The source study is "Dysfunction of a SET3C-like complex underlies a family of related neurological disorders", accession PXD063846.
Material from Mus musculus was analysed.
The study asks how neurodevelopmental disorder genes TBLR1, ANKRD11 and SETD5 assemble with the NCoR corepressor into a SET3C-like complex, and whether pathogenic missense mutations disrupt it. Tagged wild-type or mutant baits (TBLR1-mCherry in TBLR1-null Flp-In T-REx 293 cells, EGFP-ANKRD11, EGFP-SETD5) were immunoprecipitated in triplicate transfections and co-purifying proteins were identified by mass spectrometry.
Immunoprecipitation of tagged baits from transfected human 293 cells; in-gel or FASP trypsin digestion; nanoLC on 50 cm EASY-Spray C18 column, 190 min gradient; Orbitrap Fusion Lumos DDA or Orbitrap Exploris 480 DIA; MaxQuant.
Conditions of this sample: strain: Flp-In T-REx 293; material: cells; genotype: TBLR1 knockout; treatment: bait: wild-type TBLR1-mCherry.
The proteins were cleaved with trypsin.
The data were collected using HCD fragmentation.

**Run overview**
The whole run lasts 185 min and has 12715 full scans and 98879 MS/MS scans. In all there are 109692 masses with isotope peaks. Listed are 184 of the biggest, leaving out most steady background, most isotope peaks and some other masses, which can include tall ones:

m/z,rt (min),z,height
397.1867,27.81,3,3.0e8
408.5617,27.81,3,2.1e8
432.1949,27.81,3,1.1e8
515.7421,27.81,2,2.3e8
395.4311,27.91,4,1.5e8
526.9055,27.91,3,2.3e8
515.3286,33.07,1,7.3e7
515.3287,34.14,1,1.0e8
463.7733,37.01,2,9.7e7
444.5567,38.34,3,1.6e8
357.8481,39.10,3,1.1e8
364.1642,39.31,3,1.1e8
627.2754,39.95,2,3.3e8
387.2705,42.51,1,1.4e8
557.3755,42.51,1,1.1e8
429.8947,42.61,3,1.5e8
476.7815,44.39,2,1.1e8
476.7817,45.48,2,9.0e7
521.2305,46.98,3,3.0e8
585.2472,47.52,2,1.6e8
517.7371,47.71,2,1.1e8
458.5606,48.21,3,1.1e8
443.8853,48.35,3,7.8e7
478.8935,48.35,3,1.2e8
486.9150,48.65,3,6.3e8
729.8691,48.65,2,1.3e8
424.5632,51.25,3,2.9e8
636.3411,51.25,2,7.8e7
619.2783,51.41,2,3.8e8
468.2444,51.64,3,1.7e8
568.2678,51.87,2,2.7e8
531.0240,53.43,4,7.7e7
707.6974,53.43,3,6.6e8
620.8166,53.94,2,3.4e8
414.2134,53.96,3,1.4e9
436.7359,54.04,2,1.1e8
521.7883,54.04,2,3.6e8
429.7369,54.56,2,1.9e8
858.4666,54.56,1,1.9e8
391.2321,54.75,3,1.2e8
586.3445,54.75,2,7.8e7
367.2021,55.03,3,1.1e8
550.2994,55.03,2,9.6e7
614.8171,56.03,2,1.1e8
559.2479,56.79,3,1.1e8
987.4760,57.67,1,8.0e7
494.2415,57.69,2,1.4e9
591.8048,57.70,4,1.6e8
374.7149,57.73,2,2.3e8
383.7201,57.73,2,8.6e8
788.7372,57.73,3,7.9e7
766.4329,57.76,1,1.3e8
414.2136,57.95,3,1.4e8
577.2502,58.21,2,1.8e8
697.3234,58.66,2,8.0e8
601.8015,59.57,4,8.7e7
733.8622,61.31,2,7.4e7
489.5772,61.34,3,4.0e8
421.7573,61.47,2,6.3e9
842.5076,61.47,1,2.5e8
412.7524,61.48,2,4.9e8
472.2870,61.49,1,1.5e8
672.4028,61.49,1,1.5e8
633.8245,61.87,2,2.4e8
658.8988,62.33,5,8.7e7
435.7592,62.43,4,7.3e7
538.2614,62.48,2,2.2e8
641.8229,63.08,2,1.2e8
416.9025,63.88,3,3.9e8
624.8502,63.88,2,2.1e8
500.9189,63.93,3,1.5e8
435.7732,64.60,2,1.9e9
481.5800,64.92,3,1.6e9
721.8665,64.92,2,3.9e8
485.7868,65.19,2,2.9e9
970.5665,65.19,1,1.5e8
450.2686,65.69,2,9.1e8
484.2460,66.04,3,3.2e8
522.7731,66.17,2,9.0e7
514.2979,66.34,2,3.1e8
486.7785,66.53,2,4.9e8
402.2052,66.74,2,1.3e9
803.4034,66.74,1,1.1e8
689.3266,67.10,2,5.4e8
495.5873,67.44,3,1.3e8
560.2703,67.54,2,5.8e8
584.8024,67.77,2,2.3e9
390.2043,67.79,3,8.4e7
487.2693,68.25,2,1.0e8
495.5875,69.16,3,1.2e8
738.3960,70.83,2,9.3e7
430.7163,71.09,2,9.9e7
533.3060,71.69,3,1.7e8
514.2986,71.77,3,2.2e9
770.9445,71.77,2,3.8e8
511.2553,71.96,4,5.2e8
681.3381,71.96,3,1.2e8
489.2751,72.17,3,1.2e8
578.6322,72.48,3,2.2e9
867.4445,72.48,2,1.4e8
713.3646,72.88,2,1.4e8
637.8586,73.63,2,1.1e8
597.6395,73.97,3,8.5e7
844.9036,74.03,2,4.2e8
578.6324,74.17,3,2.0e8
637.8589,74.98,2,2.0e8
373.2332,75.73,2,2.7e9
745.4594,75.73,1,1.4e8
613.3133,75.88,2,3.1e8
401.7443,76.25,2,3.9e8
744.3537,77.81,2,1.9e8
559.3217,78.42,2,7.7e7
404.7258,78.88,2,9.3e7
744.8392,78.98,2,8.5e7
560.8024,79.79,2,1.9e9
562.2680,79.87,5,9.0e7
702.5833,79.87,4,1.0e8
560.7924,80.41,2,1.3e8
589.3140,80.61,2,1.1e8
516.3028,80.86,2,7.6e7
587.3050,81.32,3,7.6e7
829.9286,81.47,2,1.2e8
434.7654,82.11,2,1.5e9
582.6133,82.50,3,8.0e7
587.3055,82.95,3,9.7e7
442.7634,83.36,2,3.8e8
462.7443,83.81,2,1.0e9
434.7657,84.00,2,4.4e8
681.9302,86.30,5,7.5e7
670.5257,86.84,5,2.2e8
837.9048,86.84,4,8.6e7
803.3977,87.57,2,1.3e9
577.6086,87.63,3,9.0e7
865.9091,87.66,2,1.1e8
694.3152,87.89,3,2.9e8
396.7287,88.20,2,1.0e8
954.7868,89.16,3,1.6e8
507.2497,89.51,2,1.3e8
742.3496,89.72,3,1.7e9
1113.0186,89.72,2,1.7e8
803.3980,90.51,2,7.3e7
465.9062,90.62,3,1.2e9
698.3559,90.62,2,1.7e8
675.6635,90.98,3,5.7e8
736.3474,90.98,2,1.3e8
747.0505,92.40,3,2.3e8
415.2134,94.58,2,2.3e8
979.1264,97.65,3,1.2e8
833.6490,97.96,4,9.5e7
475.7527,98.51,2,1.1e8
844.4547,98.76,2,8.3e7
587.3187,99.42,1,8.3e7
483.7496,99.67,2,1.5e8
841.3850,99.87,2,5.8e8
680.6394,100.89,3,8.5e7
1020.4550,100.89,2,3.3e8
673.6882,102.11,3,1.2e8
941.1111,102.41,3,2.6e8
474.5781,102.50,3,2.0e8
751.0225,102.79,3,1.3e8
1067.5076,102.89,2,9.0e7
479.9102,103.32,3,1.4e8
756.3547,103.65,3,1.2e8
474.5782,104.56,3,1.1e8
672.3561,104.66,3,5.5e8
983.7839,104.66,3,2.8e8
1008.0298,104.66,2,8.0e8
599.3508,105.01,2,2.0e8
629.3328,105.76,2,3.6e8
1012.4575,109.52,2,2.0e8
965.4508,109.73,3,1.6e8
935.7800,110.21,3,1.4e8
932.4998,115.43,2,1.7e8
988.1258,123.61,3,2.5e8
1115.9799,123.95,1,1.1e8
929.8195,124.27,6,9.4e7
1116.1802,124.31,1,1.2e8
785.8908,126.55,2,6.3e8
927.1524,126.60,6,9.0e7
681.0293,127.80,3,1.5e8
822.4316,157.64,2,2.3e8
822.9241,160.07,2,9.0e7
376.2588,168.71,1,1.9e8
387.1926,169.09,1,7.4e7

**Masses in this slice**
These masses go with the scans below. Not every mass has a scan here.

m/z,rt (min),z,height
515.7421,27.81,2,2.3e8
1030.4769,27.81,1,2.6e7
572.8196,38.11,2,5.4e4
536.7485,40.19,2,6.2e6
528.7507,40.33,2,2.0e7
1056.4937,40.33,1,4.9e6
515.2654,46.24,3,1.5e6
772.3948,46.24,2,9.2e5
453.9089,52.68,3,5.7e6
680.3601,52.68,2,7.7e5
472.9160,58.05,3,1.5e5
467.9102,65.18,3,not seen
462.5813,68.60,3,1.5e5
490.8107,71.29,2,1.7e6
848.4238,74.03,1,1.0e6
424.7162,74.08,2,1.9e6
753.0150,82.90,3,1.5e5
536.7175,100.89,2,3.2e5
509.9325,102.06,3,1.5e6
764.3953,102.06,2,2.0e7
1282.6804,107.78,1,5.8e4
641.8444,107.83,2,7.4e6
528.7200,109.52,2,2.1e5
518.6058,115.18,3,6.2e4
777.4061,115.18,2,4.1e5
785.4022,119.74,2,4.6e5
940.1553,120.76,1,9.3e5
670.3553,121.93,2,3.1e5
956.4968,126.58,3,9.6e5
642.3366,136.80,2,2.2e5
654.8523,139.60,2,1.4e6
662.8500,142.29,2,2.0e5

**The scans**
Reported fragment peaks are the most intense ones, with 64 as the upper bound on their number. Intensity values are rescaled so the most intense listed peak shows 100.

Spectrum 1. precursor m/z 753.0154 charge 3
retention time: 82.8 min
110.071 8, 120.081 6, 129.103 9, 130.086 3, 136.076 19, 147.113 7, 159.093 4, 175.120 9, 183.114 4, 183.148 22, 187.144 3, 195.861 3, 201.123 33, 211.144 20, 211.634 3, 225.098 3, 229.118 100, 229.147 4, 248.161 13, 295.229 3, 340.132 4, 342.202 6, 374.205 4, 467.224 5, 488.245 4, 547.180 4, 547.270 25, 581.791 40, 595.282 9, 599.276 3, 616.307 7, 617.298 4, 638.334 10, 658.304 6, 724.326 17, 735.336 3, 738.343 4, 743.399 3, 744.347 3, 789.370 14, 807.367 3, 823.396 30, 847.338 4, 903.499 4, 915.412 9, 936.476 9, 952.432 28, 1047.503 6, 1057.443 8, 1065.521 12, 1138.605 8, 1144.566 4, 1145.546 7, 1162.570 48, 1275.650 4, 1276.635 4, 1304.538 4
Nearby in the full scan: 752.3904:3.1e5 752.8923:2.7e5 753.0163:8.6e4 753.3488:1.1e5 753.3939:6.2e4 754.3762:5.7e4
Assignments: 147.11 -> y1, 488.25 -> b4, 617.30 -> b5, 1162.57 -> b10, 581.79 -> b10 2+, 1275.65 -> b11, 638.33 -> b11 2+, 129.10 -> y1-H2O, 130.09 -> y1-NH3, 599.28 -> b5-H2O, 1144.57 -> b10-H2O, 1145.55 -> b10-NH3, 823.40 -> b14-H2O 2+, 120.08 -> immonium F
Assignment: KMVEEVFNNAIDC(cam)LSDEDK isolated at M+1
Estimated confidence: very low, 30%
Alternative assignments: something else (moderate, 70%)

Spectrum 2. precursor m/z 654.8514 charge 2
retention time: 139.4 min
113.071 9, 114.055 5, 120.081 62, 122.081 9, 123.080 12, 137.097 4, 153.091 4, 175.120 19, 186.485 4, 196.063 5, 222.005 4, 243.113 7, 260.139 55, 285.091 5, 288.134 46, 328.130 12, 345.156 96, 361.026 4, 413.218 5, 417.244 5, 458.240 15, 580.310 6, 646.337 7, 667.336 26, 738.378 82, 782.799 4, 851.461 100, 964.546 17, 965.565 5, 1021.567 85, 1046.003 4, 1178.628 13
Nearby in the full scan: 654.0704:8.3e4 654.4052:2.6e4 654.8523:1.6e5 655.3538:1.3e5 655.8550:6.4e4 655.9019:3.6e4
Assignments: 175.12 -> y1, 417.24 -> y3, 580.31 -> y4, 667.34 -> y5, 738.38 -> y6, 851.46 -> y7, 964.55 -> y8, 1021.57 -> y9, 288.13 -> b2, 345.16 -> b3, 458.24 -> b4, 328.13 -> b3-NH3, 113.07 -> a1, 260.14 -> a2, 646.34 -> parent-NH3 2+, 120.08 -> immonium F
Assignment: (+26)-NFGLIASYLER
Estimated confidence: high, 85%
Alternative assignments: something else (very low, 15%)

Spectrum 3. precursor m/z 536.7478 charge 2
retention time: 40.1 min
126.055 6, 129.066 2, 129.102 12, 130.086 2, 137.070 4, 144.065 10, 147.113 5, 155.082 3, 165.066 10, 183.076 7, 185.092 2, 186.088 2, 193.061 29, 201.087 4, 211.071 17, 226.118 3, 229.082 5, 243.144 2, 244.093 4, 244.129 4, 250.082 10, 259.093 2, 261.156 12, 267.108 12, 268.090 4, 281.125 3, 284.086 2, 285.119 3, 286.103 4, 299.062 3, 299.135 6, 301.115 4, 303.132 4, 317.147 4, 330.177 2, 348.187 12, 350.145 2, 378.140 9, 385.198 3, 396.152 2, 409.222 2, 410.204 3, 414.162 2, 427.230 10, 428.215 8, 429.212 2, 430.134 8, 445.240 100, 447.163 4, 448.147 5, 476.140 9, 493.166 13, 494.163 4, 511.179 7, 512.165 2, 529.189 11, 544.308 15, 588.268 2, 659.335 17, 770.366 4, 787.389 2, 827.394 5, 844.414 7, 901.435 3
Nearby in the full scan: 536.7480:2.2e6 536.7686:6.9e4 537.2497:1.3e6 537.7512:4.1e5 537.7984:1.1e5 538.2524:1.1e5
Assignments: 147.11 -> y1, 261.16 -> y2, 348.19 -> y3, 445.24 -> y4, 544.31 -> y5, 659.34 -> y6, 787.39 -> y7, 844.41 -> y8, 901.44 -> y9, 229.08 -> b2, 286.10 -> b3, 414.16 -> b4, 529.19 -> b5, 129.10 -> y1-H2O, 130.09 -> y1-NH3, 243.14 -> y2-H2O, 244.13 -> y2-NH3, 330.18 -> y3-H2O, 427.23 -> y4-H2O, 428.22 -> y4-NH3, 770.37 -> y7-NH3, 385.20 -> y7-H2O 2+, 827.39 -> y8-NH3, 211.07 -> b2-H2O, 268.09 -> b3-H2O, 396.15 -> b4-H2O, 511.18 -> b5-H2O, 512.17 -> b5-NH3, 144.07 -> a1, 201.09 -> a2, 185.09 -> internal PS, 186.09 -> internal GQ, 244.09 -> internal QD, 281.13 -> internal PSN-H2O, 299.14 -> internal PSN, 301.12 -> internal GQD
Assignment: (ac)-EGGQDVPSNK
Estimated confidence: moderate, 75%
Alternative assignments: something else (very low, 25%)

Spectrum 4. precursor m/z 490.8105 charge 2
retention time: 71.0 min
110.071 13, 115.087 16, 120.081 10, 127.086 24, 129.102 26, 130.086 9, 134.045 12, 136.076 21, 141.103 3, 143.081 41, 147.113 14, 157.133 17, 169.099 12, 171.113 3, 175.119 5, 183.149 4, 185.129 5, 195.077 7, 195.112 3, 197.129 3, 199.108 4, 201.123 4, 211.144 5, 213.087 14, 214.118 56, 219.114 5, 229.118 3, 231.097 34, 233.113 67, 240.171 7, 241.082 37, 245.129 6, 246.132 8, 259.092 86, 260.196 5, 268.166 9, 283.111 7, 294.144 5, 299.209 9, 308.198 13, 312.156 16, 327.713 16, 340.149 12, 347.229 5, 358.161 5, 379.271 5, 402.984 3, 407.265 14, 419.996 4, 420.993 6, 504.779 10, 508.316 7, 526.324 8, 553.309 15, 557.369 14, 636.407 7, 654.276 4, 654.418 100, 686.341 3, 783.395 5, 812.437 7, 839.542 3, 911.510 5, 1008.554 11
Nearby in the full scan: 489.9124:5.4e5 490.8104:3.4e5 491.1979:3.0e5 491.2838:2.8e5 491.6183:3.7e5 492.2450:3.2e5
Assignments: 147.11 -> y1, 347.23 -> y3, 557.37 -> y5, 654.42 -> y6, 327.71 -> y6 2+, 143.08 -> b2, 214.12 -> b3, 129.10 -> y1-H2O, 130.09 -> y1-NH3, 636.41 -> y6-H2O, 115.09 -> a2, 308.20 -> internal IPP, 407.27 -> internal PPIV, 508.32 -> internal PPIVT
Assignment: AAAIPPIVTK
Estimated confidence: very high, 99%

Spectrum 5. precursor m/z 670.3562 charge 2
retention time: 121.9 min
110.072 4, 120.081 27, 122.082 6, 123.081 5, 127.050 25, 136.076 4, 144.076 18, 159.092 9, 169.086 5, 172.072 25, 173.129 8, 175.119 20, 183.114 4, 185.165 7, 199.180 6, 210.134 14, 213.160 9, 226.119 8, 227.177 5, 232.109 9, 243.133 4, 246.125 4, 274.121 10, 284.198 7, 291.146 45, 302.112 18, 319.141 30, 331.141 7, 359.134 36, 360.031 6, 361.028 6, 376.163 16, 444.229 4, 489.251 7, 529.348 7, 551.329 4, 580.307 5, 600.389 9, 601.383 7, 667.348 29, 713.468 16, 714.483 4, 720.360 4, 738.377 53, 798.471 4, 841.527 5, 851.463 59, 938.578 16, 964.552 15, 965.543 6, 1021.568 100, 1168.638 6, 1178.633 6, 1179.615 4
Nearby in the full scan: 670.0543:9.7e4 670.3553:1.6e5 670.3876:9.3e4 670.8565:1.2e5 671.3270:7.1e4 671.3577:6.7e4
Compared with scan 2, this peptide measures about 31.01 Da heavier. Recurring here: that scan's y1, y4, y5, y6, y7, y8 and y9. Moved by the same mass: scan 2's b2 to 319.14, b3 to 376.16, b4 to 489.25.
Assignments: 175.12 -> y1, 580.31 -> y4, 667.35 -> y5, 738.38 -> y6, 851.46 -> y7, 964.55 -> y8, 1021.57 -> y9, 1168.64 -> y10, 172.07 -> b1, 319.14 -> b2, 376.16 -> b3, 489.25 -> b4, 302.11 -> b2-NH3, 359.13 -> b3-NH3, 144.08 -> a1, 291.15 -> a2, 199.18 -> internal LI-CO, 227.18 -> internal LI, 243.13 -> internal LE, 284.20 -> internal GLI, 120.08 -> immonium F, 136.08 -> immonium Y
Assignment: (cam)-NFGLIASYLER
Estimated confidence: moderate, 75%
Alternative assignments: something else (very low, 25%)

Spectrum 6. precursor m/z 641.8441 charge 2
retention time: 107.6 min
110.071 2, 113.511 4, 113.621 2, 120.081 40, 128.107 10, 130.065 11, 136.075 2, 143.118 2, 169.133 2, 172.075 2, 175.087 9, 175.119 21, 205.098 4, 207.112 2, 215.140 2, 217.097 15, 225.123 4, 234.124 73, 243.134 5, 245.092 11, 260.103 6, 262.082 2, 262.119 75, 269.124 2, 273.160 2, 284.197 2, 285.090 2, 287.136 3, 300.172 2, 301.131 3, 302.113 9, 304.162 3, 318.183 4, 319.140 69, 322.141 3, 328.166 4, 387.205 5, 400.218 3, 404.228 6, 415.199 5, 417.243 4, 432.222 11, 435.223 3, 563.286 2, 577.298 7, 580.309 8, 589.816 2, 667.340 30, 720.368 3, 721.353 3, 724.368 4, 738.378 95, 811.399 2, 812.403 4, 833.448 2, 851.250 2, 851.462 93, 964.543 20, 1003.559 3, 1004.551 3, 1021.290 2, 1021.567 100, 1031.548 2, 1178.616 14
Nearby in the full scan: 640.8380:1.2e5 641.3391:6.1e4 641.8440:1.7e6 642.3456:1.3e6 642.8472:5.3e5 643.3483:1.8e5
Compared with scan 2, this peptide measures about 26.01 Da lighter. Shared peaks include that scan's y1, y3, y4, y5, y6, y7, y8 and y9. Moved by the same mass: scan 2's b2 to 262.12, b3 to 319.14, b4 to 432.22.
Assignments: 175.12 -> y1, 304.16 -> y2, 417.24 -> y3, 580.31 -> y4, 667.34 -> y5, 738.38 -> y6, 851.46 -> y7, 964.54 -> y8, 1021.57 -> y9, 262.12 -> b2, 319.14 -> b3, 432.22 -> b4, 287.14 -> y2-NH3, 400.22 -> y3-NH3, 563.29 -> y4-NH3, 720.37 -> y6-H2O, 721.35 -> y6-NH3, 833.45 -> y7-H2O, 1003.56 -> y9-H2O, 245.09 -> b2-NH3, 301.13 -> b3-H2O, 302.11 -> b3-NH3, 415.20 -> b4-NH3, 234.12 -> a2, 404.23 -> a4, 205.10 -> internal FG, 215.14 -> internal LE-CO, 225.12 -> internal LE-H2O, 243.13 -> internal LE, 284.20 -> internal GLI, 318.18 -> internal FGL, 322.14 -> internal ASY, 435.22 -> internal IASY, 120.08 -> immonium F, 136.08 -> immonium Y
Assignment: NFGLIASYLER
Estimated confidence: very high, 99%

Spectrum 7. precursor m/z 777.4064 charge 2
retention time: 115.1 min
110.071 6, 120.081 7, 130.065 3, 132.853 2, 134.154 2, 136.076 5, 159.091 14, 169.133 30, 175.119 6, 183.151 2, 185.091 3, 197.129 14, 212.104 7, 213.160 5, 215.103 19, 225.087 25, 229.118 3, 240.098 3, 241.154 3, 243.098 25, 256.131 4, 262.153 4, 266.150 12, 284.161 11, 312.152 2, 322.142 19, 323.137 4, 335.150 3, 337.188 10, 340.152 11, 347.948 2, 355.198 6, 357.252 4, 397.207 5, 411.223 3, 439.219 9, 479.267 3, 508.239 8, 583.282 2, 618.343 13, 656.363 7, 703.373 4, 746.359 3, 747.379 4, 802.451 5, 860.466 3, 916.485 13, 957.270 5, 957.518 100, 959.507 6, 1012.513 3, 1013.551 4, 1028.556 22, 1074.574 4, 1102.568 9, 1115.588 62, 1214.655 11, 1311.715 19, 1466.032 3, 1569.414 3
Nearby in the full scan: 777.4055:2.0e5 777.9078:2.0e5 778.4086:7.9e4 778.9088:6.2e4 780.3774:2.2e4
Assignments: 175.12 -> y1, 335.15 -> y2, 618.34 -> y5, 747.38 -> y6, 860.47 -> y7, 957.52 -> y8, 479.27 -> y8 2+, 1028.56 -> y9, 1115.59 -> y10, 1214.66 -> y11, 1311.72 -> y12, 656.36 -> y12 2+, 243.10 -> b2, 340.15 -> b3, 439.22 -> b4, 225.09 -> b2-H2O, 322.14 -> b3-H2O, 508.24 -> b5-H2O, 215.10 -> a2, 312.15 -> a3, 411.22 -> a4, 169.13 -> internal PV-CO, 185.09 -> internal SP, 197.13 -> internal PV, 256.13 -> internal SAP, 266.15 -> internal SPV-H2O, 284.16 -> internal SPV, 355.20 -> internal PVSA, 397.21 -> internal PLEG
Assignment: (+26)-ESPVSAPLEGLIC(cam)R
Estimated confidence: high, 85%
Alternative assignments: something else (very low, 15%)

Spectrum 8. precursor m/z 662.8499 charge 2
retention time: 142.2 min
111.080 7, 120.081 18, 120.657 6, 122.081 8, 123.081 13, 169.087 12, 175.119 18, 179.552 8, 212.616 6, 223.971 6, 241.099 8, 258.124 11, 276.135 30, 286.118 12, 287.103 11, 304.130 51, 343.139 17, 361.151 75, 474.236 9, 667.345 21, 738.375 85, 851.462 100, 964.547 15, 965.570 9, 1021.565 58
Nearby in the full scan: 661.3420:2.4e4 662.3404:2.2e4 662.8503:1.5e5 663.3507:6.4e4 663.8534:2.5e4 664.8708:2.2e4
Compared with scan 6, the neutral mass is about 42.01 Da heavier. The peaks in common include that scan's y1, y5, y6, y7, y8 and y9. Shifted by that mass: scan 6's b2 to 304.13, b3 to 361.15, b4 to 474.24.
Assignments: 175.12 -> y1, 667.35 -> y5, 738.38 -> y6, 851.46 -> y7, 964.55 -> y8, 1021.57 -> y9, 304.13 -> b2, 361.15 -> b3, 474.24 -> b4, 286.12 -> b2-H2O, 287.10 -> b2-NH3, 343.14 -> b3-H2O, 276.14 -> a2, 120.08 -> immonium F
Assignment: (ac)-NFGLIASYLER
Estimated confidence: low, 60%
Alternative assignments: something else (low, 40%)

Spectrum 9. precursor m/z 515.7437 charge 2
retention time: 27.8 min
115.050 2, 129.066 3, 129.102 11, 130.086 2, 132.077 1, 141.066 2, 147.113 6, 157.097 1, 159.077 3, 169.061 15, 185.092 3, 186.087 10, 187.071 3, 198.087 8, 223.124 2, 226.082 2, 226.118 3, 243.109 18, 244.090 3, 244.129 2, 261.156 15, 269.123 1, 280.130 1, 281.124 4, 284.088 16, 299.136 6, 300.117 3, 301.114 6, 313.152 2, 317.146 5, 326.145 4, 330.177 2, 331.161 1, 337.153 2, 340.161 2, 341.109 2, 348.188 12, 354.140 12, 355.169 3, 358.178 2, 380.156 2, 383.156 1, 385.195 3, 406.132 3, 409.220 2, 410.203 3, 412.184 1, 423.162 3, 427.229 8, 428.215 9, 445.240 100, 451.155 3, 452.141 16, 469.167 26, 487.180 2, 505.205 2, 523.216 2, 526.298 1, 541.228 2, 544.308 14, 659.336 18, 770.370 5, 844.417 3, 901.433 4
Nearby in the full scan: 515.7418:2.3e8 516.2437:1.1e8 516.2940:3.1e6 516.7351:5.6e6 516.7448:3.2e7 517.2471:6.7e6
Assignments: 147.11 -> y1, 261.16 -> y2, 348.19 -> y3, 445.24 -> y4, 544.31 -> y5, 659.34 -> y6, 844.42 -> y8, 901.43 -> y9, 187.07 -> b2, 244.09 -> b3, 487.18 -> b5, 129.10 -> y1-H2O, 130.09 -> y1-NH3, 244.13 -> y2-NH3, 330.18 -> y3-H2O, 331.16 -> y3-NH3, 427.23 -> y4-H2O, 428.22 -> y4-NH3, 526.30 -> y5-H2O, 770.37 -> y7-NH3, 385.20 -> y7-H2O 2+, 169.06 -> b2-H2O, 226.08 -> b3-H2O, 354.14 -> b4-H2O, 469.17 -> b5-H2O, 159.08 -> a2, 115.05 -> internal GG, 157.10 -> internal PS-CO, 185.09 -> internal PS, 186.09 -> internal GQ, 243.11 -> internal GGQ, 281.12 -> internal PSN-H2O, 299.14 -> internal PSN, 301.11 -> internal GQD
Assignment: EGGQDVPSNK
Estimated confidence: very high, 99%

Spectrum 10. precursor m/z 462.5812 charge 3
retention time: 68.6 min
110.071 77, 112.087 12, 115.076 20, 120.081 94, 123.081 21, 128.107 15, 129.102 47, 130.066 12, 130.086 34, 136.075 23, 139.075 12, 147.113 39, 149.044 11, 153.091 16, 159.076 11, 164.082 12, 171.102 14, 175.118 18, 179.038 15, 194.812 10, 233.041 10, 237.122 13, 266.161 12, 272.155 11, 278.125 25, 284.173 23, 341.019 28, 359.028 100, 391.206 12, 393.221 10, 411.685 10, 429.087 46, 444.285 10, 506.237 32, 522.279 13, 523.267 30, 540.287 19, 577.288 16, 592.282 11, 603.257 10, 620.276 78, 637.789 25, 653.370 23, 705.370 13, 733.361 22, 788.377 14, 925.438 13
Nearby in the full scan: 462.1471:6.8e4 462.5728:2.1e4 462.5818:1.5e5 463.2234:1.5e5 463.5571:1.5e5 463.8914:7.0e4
Assignments: 147.11 -> y1, 284.17 -> y2, 540.29 -> y4, 653.37 -> y5, 164.08 -> b1, 278.13 -> b2, 391.21 -> b3, 506.24 -> b4, 620.28 -> b5, 733.36 -> b6, 129.10 -> y1-H2O, 130.09 -> y1-NH3, 266.16 -> y2-H2O, 522.28 -> y4-H2O, 523.27 -> y4-NH3, 603.26 -> b5-NH3, 592.28 -> a5, 705.37 -> a6, 110.07 -> immonium H
Assignment: (+26)-HNLDNLLQQHK
Estimated confidence: high, 85%
Alternative assignments: something else (very low, 15%)

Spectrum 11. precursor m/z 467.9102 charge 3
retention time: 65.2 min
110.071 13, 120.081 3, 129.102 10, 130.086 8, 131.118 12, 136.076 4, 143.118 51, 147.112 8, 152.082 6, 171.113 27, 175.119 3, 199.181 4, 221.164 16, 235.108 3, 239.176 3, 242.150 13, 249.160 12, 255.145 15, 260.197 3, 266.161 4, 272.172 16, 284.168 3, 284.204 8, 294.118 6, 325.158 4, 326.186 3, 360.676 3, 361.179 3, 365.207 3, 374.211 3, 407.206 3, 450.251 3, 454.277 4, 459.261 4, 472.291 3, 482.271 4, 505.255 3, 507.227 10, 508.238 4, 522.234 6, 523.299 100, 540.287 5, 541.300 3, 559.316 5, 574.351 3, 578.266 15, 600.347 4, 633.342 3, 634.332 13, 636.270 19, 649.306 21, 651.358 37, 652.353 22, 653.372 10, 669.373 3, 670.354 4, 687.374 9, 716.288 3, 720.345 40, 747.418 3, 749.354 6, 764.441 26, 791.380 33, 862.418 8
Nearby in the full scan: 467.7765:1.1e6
Assignments: 147.11 -> y1, 284.17 -> y2, 540.29 -> y4, 653.37 -> y5, 294.12 -> b2, 407.21 -> b3, 522.23 -> b4, 636.27 -> b5, 749.35 -> b6, 129.10 -> y1-H2O, 130.09 -> y1-NH3, 266.16 -> y2-H2O, 152.08 -> a1, 110.07 -> immonium H
Assignment: (ac)-HNLDNLLQQHK
Estimated confidence: low, 40%
Alternative assignments: something else (low, 60%)

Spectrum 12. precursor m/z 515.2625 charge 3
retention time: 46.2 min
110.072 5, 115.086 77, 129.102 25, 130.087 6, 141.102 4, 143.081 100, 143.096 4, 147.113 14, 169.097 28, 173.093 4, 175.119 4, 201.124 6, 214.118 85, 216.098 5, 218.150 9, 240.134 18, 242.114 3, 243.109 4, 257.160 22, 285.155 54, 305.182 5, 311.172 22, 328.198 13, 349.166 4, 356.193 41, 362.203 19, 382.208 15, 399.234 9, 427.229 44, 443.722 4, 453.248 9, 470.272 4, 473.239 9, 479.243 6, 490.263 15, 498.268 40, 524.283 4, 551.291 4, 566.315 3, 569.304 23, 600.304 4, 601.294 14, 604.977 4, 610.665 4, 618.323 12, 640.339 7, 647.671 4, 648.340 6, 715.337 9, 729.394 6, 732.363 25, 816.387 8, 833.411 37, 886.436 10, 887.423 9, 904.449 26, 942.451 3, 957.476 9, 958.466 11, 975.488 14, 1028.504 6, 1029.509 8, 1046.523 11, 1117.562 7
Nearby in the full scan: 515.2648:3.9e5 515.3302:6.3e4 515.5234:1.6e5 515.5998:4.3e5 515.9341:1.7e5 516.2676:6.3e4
Assignments: 147.11 -> y1, 218.15 -> y2, 305.18 -> y3, 362.20 -> y4, 490.26 -> y5, 618.32 -> y6, 732.36 -> y7, 833.41 -> y8, 904.45 -> y9, 975.49 -> y10, 1046.52 -> y11, 1117.56 -> y12, 143.08 -> b2, 214.12 -> b3, 285.16 -> b4, 356.19 -> b5, 427.23 -> b6, 498.27 -> b7, 569.30 -> b8, 640.34 -> b9, 129.10 -> y1-H2O, 130.09 -> y1-NH3, 201.12 -> y2-NH3, 173.09 -> y4-NH3 2+, 473.24 -> y5-NH3, 600.30 -> y6-H2O, 601.29 -> y6-NH3, 715.34 -> y7-NH3, 816.39 -> y8-NH3, 886.44 -> y9-H2O, 887.42 -> y9-NH3, 443.72 -> y9-H2O 2+, 957.48 -> y10-H2O, 958.47 -> y10-NH3, 479.24 -> y10-H2O 2+, 1028.50 -> y11-H2O, 551.29 -> b8-H2O, 115.09 -> a2, 257.16 -> a4, 328.20 -> a5, 399.23 -> a6, 470.27 -> a7, 216.10 -> internal TN, 243.11 -> internal NQ
Assignment: AAAAAAAAAATNQQGSAK
Estimated confidence: high, 90%

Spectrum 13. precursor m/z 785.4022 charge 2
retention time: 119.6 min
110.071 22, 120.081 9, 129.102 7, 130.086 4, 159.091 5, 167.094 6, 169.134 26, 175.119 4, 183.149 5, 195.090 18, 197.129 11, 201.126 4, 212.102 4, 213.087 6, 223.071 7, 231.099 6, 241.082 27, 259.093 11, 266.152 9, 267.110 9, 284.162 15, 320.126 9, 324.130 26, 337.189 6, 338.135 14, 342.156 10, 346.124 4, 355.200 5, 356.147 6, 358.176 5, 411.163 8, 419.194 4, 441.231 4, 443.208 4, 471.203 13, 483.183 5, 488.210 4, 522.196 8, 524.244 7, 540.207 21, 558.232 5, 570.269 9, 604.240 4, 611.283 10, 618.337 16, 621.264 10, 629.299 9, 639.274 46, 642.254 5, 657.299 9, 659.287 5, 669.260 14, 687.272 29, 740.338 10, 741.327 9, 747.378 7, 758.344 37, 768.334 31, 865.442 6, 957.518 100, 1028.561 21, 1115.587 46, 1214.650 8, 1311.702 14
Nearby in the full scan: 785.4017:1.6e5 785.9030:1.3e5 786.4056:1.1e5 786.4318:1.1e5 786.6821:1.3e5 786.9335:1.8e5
Compared with scan 7, this peptide measures about 15.99 Da heavier. Recurring here: that scan's y1, y5, y6, y8, y9, y10, y11 and y12. Shifted by that mass: scan 7's b2 to 259.09, b3 to 356.15.
Assignments: 175.12 -> y1, 618.34 -> y5, 747.38 -> y6, 957.52 -> y8, 1028.56 -> y9, 1115.59 -> y10, 1214.65 -> y11, 1311.70 -> y12, 259.09 -> b2, 356.15 -> b3, 241.08 -> b2-H2O, 338.14 -> b3-H2O, 524.24 -> b5-H2O, 231.10 -> a2, 266.15 -> internal SPV-H2O, 284.16 -> internal SPV, 355.20 -> internal PVSA
Assignment: (ac)-ESPVSAPLEGLIC(cam)R
Estimated confidence: high, 85%
Alternative assignments: something else (very low, 15%)

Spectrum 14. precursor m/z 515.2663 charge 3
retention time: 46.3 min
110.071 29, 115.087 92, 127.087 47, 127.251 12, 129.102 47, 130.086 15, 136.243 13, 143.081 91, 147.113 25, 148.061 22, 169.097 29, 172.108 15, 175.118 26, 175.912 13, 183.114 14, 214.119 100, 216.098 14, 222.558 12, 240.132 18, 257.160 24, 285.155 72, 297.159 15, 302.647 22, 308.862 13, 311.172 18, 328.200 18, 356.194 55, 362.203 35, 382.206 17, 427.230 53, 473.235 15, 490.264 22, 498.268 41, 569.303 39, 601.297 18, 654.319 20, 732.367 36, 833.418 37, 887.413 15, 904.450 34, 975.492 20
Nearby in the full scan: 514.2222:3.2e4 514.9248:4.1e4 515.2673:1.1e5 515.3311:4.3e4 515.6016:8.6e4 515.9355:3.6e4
Same precursor as scan 12 and at about the same time. Shared peaks include that scan's b8, y1, y4, y5, y7, y8, y9 and y10.
Assignments: 147.11 -> y1, 362.20 -> y4, 490.26 -> y5, 732.37 -> y7, 833.42 -> y8, 904.45 -> y9, 975.49 -> y10, 143.08 -> b2, 214.12 -> b3, 285.16 -> b4, 356.19 -> b5, 427.23 -> b6, 498.27 -> b7, 569.30 -> b8, 129.10 -> y1-H2O, 130.09 -> y1-NH3, 473.24 -> y5-NH3, 601.30 -> y6-NH3, 887.41 -> y9-NH3, 115.09 -> a2, 257.16 -> a4, 328.20 -> a5, 216.10 -> internal TN
Assignment: AAAAAAAAAATNQQGSAK
Estimated confidence: very high, 99%

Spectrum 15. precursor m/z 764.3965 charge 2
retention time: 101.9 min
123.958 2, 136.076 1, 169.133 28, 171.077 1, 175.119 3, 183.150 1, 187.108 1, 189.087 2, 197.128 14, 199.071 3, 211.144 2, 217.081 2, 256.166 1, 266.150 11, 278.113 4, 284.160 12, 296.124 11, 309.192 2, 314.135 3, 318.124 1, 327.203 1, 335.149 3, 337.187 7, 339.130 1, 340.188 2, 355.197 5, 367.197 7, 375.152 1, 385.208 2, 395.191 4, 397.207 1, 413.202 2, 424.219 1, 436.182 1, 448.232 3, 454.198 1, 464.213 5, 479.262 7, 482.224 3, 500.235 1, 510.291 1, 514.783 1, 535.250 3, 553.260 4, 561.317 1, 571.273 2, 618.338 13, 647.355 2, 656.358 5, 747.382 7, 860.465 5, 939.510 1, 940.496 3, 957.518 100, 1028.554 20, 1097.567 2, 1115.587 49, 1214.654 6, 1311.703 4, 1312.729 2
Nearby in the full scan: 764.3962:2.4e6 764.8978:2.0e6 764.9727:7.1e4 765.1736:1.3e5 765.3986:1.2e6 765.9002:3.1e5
Compared with scan 7, the neutral mass is about 26.02 Da lighter. Shared peaks include that scan's y7, y8, y8 2+, y9, y10, y11, y12 and y12 2+. Moved by the same mass: scan 7's b2 to 217.08, b3 to 314.14, b4 to 413.20.
Assignments: 175.12 -> y1, 335.15 -> y2, 448.23 -> y3, 561.32 -> y4, 618.34 -> y5, 747.38 -> y6, 860.47 -> y7, 957.52 -> y8, 479.26 -> y8 2+, 1028.55 -> y9, 514.78 -> y9 2+, 1115.59 -> y10, 1214.65 -> y11, 1311.70 -> y12, 656.36 -> y12 2+, 217.08 -> b2, 314.14 -> b3, 413.20 -> b4, 500.24 -> b5, 571.27 -> b6, 318.12 -> y2-NH3, 939.51 -> y8-H2O, 940.50 -> y8-NH3, 1097.57 -> y10-H2O, 647.36 -> y12-H2O 2+, 199.07 -> b2-H2O, 296.12 -> b3-H2O, 395.19 -> b4-H2O, 482.22 -> b5-H2O, 553.26 -> b6-H2O, 189.09 -> a2, 385.21 -> a4, 169.13 -> internal PV-CO, 183.15 -> internal PL-CO, 187.11 -> internal VS, 197.13 -> internal PV, 211.14 -> internal PL, 266.15 -> internal SPV-H2O, 284.16 -> internal SPV, 340.19 -> internal PLE, 355.20 -> internal PVSA, 397.21 -> internal PLEG, 510.29 -> internal PLEGL
Assignment: ESPVSAPLEGLIC(cam)R
Estimated confidence: very high, 99%

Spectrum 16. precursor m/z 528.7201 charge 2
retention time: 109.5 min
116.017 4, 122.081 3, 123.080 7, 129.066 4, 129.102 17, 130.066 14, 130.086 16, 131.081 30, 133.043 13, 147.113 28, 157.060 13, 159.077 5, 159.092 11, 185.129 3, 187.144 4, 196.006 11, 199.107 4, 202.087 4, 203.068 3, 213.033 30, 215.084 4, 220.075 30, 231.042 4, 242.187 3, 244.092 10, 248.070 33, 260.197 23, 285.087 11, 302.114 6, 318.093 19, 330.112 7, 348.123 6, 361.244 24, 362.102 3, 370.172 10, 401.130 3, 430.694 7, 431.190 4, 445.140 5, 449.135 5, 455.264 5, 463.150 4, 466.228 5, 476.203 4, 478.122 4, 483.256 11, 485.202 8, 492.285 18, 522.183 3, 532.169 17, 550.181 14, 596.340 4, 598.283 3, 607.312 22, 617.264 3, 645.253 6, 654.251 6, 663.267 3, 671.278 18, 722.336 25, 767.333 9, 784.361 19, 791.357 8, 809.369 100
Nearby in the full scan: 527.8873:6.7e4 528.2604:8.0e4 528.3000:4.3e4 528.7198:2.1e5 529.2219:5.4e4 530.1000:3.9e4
Assignments: 147.11 -> y1, 260.20 -> y2, 361.24 -> y3, 492.29 -> y4, 607.31 -> y5, 722.34 -> y6, 809.37 -> y7, 485.20 -> y8 2+, 248.07 -> b2, 129.10 -> y1-H2O, 130.09 -> y1-NH3, 242.19 -> y2-H2O, 791.36 -> y7-H2O, 476.20 -> y8-H2O 2+, 220.08 -> a2, 203.07 -> internal SD, 318.09 -> internal SDD, 330.11 -> internal DMT-H2O, 348.12 -> internal DMT, 362.10 -> internal DDM, 449.14 -> internal SDDM, 463.15 -> internal DDMT, 478.12 -> internal C(cam)SDD, 133.04 -> immonium C(cam)
Assignment: SC(cam)SDDMTLK
Estimated confidence: very high, 99%

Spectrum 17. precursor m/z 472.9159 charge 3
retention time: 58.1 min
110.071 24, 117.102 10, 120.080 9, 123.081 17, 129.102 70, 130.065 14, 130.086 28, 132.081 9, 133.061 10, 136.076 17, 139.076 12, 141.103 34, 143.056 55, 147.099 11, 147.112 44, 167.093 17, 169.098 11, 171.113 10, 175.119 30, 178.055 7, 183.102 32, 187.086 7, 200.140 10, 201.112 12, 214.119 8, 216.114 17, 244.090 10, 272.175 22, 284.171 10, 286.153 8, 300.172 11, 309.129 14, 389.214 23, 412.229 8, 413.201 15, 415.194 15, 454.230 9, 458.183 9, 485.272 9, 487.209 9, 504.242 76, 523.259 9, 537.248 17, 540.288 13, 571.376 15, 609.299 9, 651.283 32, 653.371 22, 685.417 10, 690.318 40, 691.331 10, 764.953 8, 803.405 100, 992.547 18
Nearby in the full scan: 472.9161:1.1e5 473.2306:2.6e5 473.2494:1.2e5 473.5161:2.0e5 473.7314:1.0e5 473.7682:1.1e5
Compared with scan 10, this peptide measures about 31.00 Da heavier. Shared peaks include that scan's y1, y2, y4 and y5. Moved by the same mass: scan 10's b2 to 309.13, b5 to 651.28.
Assignments: 147.11 -> y1, 284.17 -> y2, 412.23 -> y3, 540.29 -> y4, 653.37 -> y5, 309.13 -> b2, 651.28 -> b5, 129.10 -> y1-H2O, 130.09 -> y1-NH3, 523.26 -> y4-NH3, 167.09 -> a1, 110.07 -> immonium H
Assignment: (cam)-HNLDNLLQQHK
Estimated confidence: low, 60%
Alternative assignments: H(cam)NLDNLLQQHK (very low, 15%); something else (very low, 25%)
The fragments leave the site open.

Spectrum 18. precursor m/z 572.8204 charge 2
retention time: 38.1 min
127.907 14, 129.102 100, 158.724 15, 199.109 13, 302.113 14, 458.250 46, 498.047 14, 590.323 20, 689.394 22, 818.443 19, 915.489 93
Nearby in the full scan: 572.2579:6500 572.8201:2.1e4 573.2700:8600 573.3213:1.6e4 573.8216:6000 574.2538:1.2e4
Assignments: 590.32 -> y5, 689.39 -> y6, 818.44 -> y7, 915.49 -> y8, 458.25 -> y8 2+, 199.11 -> internal TP
Assignment: KTPEVVQSTR
Estimated confidence: high, 90%

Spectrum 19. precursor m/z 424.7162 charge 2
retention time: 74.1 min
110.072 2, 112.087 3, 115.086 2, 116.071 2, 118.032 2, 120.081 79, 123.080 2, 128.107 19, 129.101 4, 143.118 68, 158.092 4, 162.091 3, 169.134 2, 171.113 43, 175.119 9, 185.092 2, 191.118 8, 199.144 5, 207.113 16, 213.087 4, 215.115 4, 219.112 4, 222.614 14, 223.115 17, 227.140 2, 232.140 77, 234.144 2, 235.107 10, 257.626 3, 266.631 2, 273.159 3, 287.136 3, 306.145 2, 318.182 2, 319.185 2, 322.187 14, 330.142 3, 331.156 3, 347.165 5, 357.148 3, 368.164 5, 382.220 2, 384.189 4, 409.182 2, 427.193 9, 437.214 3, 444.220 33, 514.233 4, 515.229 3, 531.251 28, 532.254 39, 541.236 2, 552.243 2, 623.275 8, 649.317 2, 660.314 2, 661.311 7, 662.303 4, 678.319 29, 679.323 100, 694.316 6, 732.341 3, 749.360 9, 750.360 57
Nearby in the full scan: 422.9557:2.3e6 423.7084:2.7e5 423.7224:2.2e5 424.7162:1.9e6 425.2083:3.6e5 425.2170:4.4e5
Assignments: 175.12 -> y1, 232.14 -> y2, 347.17 -> y3, 444.22 -> y4, 222.61 -> y4 2+, 531.25 -> y5, 678.32 -> y6, 749.36 -> y7, 171.11 -> b2, 318.18 -> b3, 158.09 -> y1-NH3, 215.12 -> y2-NH3, 330.14 -> y3-NH3, 427.19 -> y4-NH3, 660.31 -> y6-H2O, 143.12 -> a2, 185.09 -> internal SP, 191.12 -> internal AF-CO, 207.11 -> internal FS-CO, 213.09 -> internal PD, 219.11 -> internal AF, 235.11 -> internal FS, 306.15 -> internal AFS, 112.09 -> immonium R-NH3, 120.08 -> immonium F
Assignment: VAFSPDGR
Estimated confidence: very high, 99%

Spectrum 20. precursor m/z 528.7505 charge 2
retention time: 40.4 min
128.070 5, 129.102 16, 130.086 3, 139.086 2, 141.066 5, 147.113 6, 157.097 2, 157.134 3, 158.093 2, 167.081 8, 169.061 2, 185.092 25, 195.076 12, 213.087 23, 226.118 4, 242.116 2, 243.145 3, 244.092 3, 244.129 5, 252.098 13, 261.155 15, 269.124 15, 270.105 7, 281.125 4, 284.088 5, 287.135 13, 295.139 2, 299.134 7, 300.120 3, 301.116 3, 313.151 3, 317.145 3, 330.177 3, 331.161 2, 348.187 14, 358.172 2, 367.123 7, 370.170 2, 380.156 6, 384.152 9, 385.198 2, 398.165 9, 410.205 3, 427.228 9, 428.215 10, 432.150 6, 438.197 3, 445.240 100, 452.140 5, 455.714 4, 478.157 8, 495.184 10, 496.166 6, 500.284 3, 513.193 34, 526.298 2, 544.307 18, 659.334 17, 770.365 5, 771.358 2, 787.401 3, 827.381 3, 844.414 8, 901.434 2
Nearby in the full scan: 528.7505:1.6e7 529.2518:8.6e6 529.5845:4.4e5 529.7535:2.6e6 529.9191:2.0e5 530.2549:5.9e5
Against scan 9, the neutral mass is about 26.01 Da heavier. Shared peaks include that scan's y1, y2, y3, y4, y5, y6, y8 and y9. Shifted by that mass: that scan's b2 to 213.09, b3 to 270.11, b5 to 513.19.
Assignments: 147.11 -> y1, 261.16 -> y2, 348.19 -> y3, 445.24 -> y4, 544.31 -> y5, 659.33 -> y6, 844.41 -> y8, 901.43 -> y9, 213.09 -> b2, 270.11 -> b3, 398.17 -> b4, 513.19 -> b5, 129.10 -> y1-H2O, 130.09 -> y1-NH3, 243.15 -> y2-H2O, 244.13 -> y2-NH3, 330.18 -> y3-H2O, 331.16 -> y3-NH3, 427.23 -> y4-H2O, 428.22 -> y4-NH3, 526.30 -> y5-H2O, 770.37 -> y7-NH3, 385.20 -> y7-H2O 2+, 827.38 -> y8-NH3, 195.08 -> b2-H2O, 252.10 -> b3-H2O, 380.16 -> b4-H2O, 495.18 -> b5-H2O, 496.17 -> b5-NH3, 128.07 -> a1, 185.09 -> a2, 242.12 -> a3, 370.17 -> a4, 244.09 -> internal QD, 281.13 -> internal PSN-H2O, 299.13 -> internal PSN, 301.12 -> internal GQD
Assignment: (+26)-EGGQDVPSNK
Estimated confidence: high, 85%
Alternative assignments: something else (very low, 15%)

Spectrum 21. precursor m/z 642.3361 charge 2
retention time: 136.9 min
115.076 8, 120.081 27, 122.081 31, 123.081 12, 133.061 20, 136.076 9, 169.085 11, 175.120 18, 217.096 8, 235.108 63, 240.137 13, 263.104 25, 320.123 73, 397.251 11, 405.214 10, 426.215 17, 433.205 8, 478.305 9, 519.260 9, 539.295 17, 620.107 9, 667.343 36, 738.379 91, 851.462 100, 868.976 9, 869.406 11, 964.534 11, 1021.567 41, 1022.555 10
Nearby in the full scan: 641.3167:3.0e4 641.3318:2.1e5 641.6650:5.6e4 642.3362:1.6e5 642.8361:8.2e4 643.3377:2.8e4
Compared with scan 6, the neutral mass is about 0.98 Da heavier. The peaks in common include scan 6's y1, y5, y6, y7, y8 and y9. Moved by the same mass: that scan's b2 to 263.10, b3 to 320.12, b4 to 433.21.
Assignments: 175.12 -> y1, 667.34 -> y5, 738.38 -> y6, 851.46 -> y7, 964.53 -> y8, 1021.57 -> y9, 263.10 -> b2, 320.12 -> b3, 433.21 -> b4, 235.11 -> a2, 405.21 -> a4, 120.08 -> immonium F, 136.08 -> immonium Y
Assignment: N(deam)FGLIASYLER
Estimated confidence: high, 95%

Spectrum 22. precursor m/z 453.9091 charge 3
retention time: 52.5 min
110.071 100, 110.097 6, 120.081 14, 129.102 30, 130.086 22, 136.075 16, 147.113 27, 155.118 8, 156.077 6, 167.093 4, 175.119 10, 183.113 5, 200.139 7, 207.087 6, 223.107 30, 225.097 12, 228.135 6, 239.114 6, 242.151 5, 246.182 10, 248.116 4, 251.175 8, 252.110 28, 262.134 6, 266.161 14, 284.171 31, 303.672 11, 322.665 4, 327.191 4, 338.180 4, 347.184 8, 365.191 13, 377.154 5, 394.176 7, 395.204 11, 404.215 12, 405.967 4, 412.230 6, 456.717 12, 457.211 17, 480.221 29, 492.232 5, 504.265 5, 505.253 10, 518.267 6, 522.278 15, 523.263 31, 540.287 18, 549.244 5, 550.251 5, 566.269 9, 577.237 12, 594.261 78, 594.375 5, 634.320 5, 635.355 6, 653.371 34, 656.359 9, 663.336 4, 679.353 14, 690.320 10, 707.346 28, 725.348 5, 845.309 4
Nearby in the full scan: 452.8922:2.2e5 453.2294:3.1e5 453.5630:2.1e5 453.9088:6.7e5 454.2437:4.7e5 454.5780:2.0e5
Relative to scan 10, this peptide measures about 26.02 Da lighter. Recurring here: that scan's y1, y2, y4 and y5. Moved by the same mass: scan 10's b2 to 252.11, b3 to 365.19, b4 to 480.22, b5 to 594.26, b6 to 707.35.
Assignments: 147.11 -> y1, 284.17 -> y2, 412.23 -> y3, 540.29 -> y4, 653.37 -> y5, 327.19 -> y5 2+, 252.11 -> b2, 365.19 -> b3, 480.22 -> b4, 594.26 -> b5, 707.35 -> b6, 129.10 -> y1-H2O, 130.09 -> y1-NH3, 266.16 -> y2-H2O, 395.20 -> y3-NH3, 522.28 -> y4-H2O, 523.26 -> y4-NH3, 262.13 -> y4-NH3 2+, 347.18 -> b3-H2O, 577.24 -> b5-NH3, 690.32 -> b6-NH3, 566.27 -> a5, 679.35 -> a6, 200.14 -> internal NL-CO, 228.14 -> internal NL, 242.15 -> internal LQ, 110.07 -> immonium H
Assignment: HNLDNLLQQHK
Estimated confidence: very high, 99%

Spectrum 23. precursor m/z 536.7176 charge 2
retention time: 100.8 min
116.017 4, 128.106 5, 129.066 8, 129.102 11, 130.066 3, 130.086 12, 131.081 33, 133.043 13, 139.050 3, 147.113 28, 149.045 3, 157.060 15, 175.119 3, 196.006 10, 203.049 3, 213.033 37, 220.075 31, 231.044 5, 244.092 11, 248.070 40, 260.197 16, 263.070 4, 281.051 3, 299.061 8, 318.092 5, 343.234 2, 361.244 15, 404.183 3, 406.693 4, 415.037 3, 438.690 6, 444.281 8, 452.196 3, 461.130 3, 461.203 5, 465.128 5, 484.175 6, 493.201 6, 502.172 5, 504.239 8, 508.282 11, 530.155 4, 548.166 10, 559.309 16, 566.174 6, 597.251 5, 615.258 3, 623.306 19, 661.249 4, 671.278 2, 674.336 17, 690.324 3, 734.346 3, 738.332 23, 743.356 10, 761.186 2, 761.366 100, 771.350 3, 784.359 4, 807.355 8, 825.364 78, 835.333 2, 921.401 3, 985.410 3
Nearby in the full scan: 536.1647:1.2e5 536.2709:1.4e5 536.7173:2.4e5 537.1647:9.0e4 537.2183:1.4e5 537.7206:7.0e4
Against scan 16, the neutral mass is about 15.99 Da heavier. The peaks in common include scan 16's b2, y1, y2 and y3. Moved by the same mass, divided by the ion's charge: scan 16's y4 to 508.28, y5 to 623.31, y6 to 738.33, y7 to 825.36, y8 2+ to 493.20.
Assignments: 147.11 -> y1, 260.20 -> y2, 361.24 -> y3, 508.28 -> y4, 623.31 -> y5, 738.33 -> y6, 825.36 -> y7, 493.20 -> y8 2+, 248.07 -> b2, 129.10 -> y1-H2O, 130.09 -> y1-NH3, 343.23 -> y3-H2O, 444.28 -> y4-CH4SO, 559.31 -> y5-CH4SO, 674.34 -> y6-CH4SO, 761.37 -> y7-CH4SO, 807.36 -> y7-H2O, 404.18 -> y7-H2O 2+, 921.40 -> y8-CH4SO, 461.20 -> y8-CH4SO 2+, 220.08 -> a2, 263.07 -> internal DM(ox), 318.09 -> internal SDD, 465.13 -> internal SDDM(ox), 133.04 -> immonium C(cam)
Assignment: SC(cam)SDDM(ox)TLK
Estimated confidence: very high, 99%

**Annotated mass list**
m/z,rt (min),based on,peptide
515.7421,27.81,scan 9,EGGQDVPSNK
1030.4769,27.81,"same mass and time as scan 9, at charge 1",EGGQDVPSNK
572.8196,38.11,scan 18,KTPEVVQSTR
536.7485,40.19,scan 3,(ac)-EGGQDVPSNK (uncertain)
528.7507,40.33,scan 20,(+26)-EGGQDVPSNK
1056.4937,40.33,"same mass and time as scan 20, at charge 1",(+26)-EGGQDVPSNK
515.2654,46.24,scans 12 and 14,AAAAAAAAAATNQQGSAK
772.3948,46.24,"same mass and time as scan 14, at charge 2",AAAAAAAAAATNQQGSAK
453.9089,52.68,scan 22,HNLDNLLQQHK
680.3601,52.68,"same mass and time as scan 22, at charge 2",HNLDNLLQQHK
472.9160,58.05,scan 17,(cam)-HNLDNLLQQHK (uncertain)
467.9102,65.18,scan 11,(ac)-HNLDNLLQQHK (only a guess)
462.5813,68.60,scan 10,(+26)-HNLDNLLQQHK
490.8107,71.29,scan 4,AAAIPPIVTK
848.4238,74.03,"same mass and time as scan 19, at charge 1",VAFSPDGR
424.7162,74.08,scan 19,VAFSPDGR
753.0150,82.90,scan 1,KMVEEVFNNAIDC(cam)LSDEDK isolated at M+1 (only a guess)
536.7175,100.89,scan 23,SC(cam)SDDM(ox)TLK
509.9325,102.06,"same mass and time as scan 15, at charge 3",ESPVSAPLEGLIC(cam)R
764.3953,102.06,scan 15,ESPVSAPLEGLIC(cam)R
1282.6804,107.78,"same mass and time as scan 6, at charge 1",NFGLIASYLER
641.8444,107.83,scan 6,NFGLIASYLER
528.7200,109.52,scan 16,SC(cam)SDDMTLK
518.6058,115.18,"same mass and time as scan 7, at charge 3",(+26)-ESPVSAPLEGLIC(cam)R
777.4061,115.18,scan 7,(+26)-ESPVSAPLEGLIC(cam)R
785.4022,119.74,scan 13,(ac)-ESPVSAPLEGLIC(cam)R
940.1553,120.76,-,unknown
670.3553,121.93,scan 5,(cam)-NFGLIASYLER (uncertain)
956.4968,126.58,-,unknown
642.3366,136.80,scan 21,N(deam)FGLIASYLER
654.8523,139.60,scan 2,(+26)-NFGLIASYLER
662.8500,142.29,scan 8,(ac)-NFGLIASYLER (uncertain)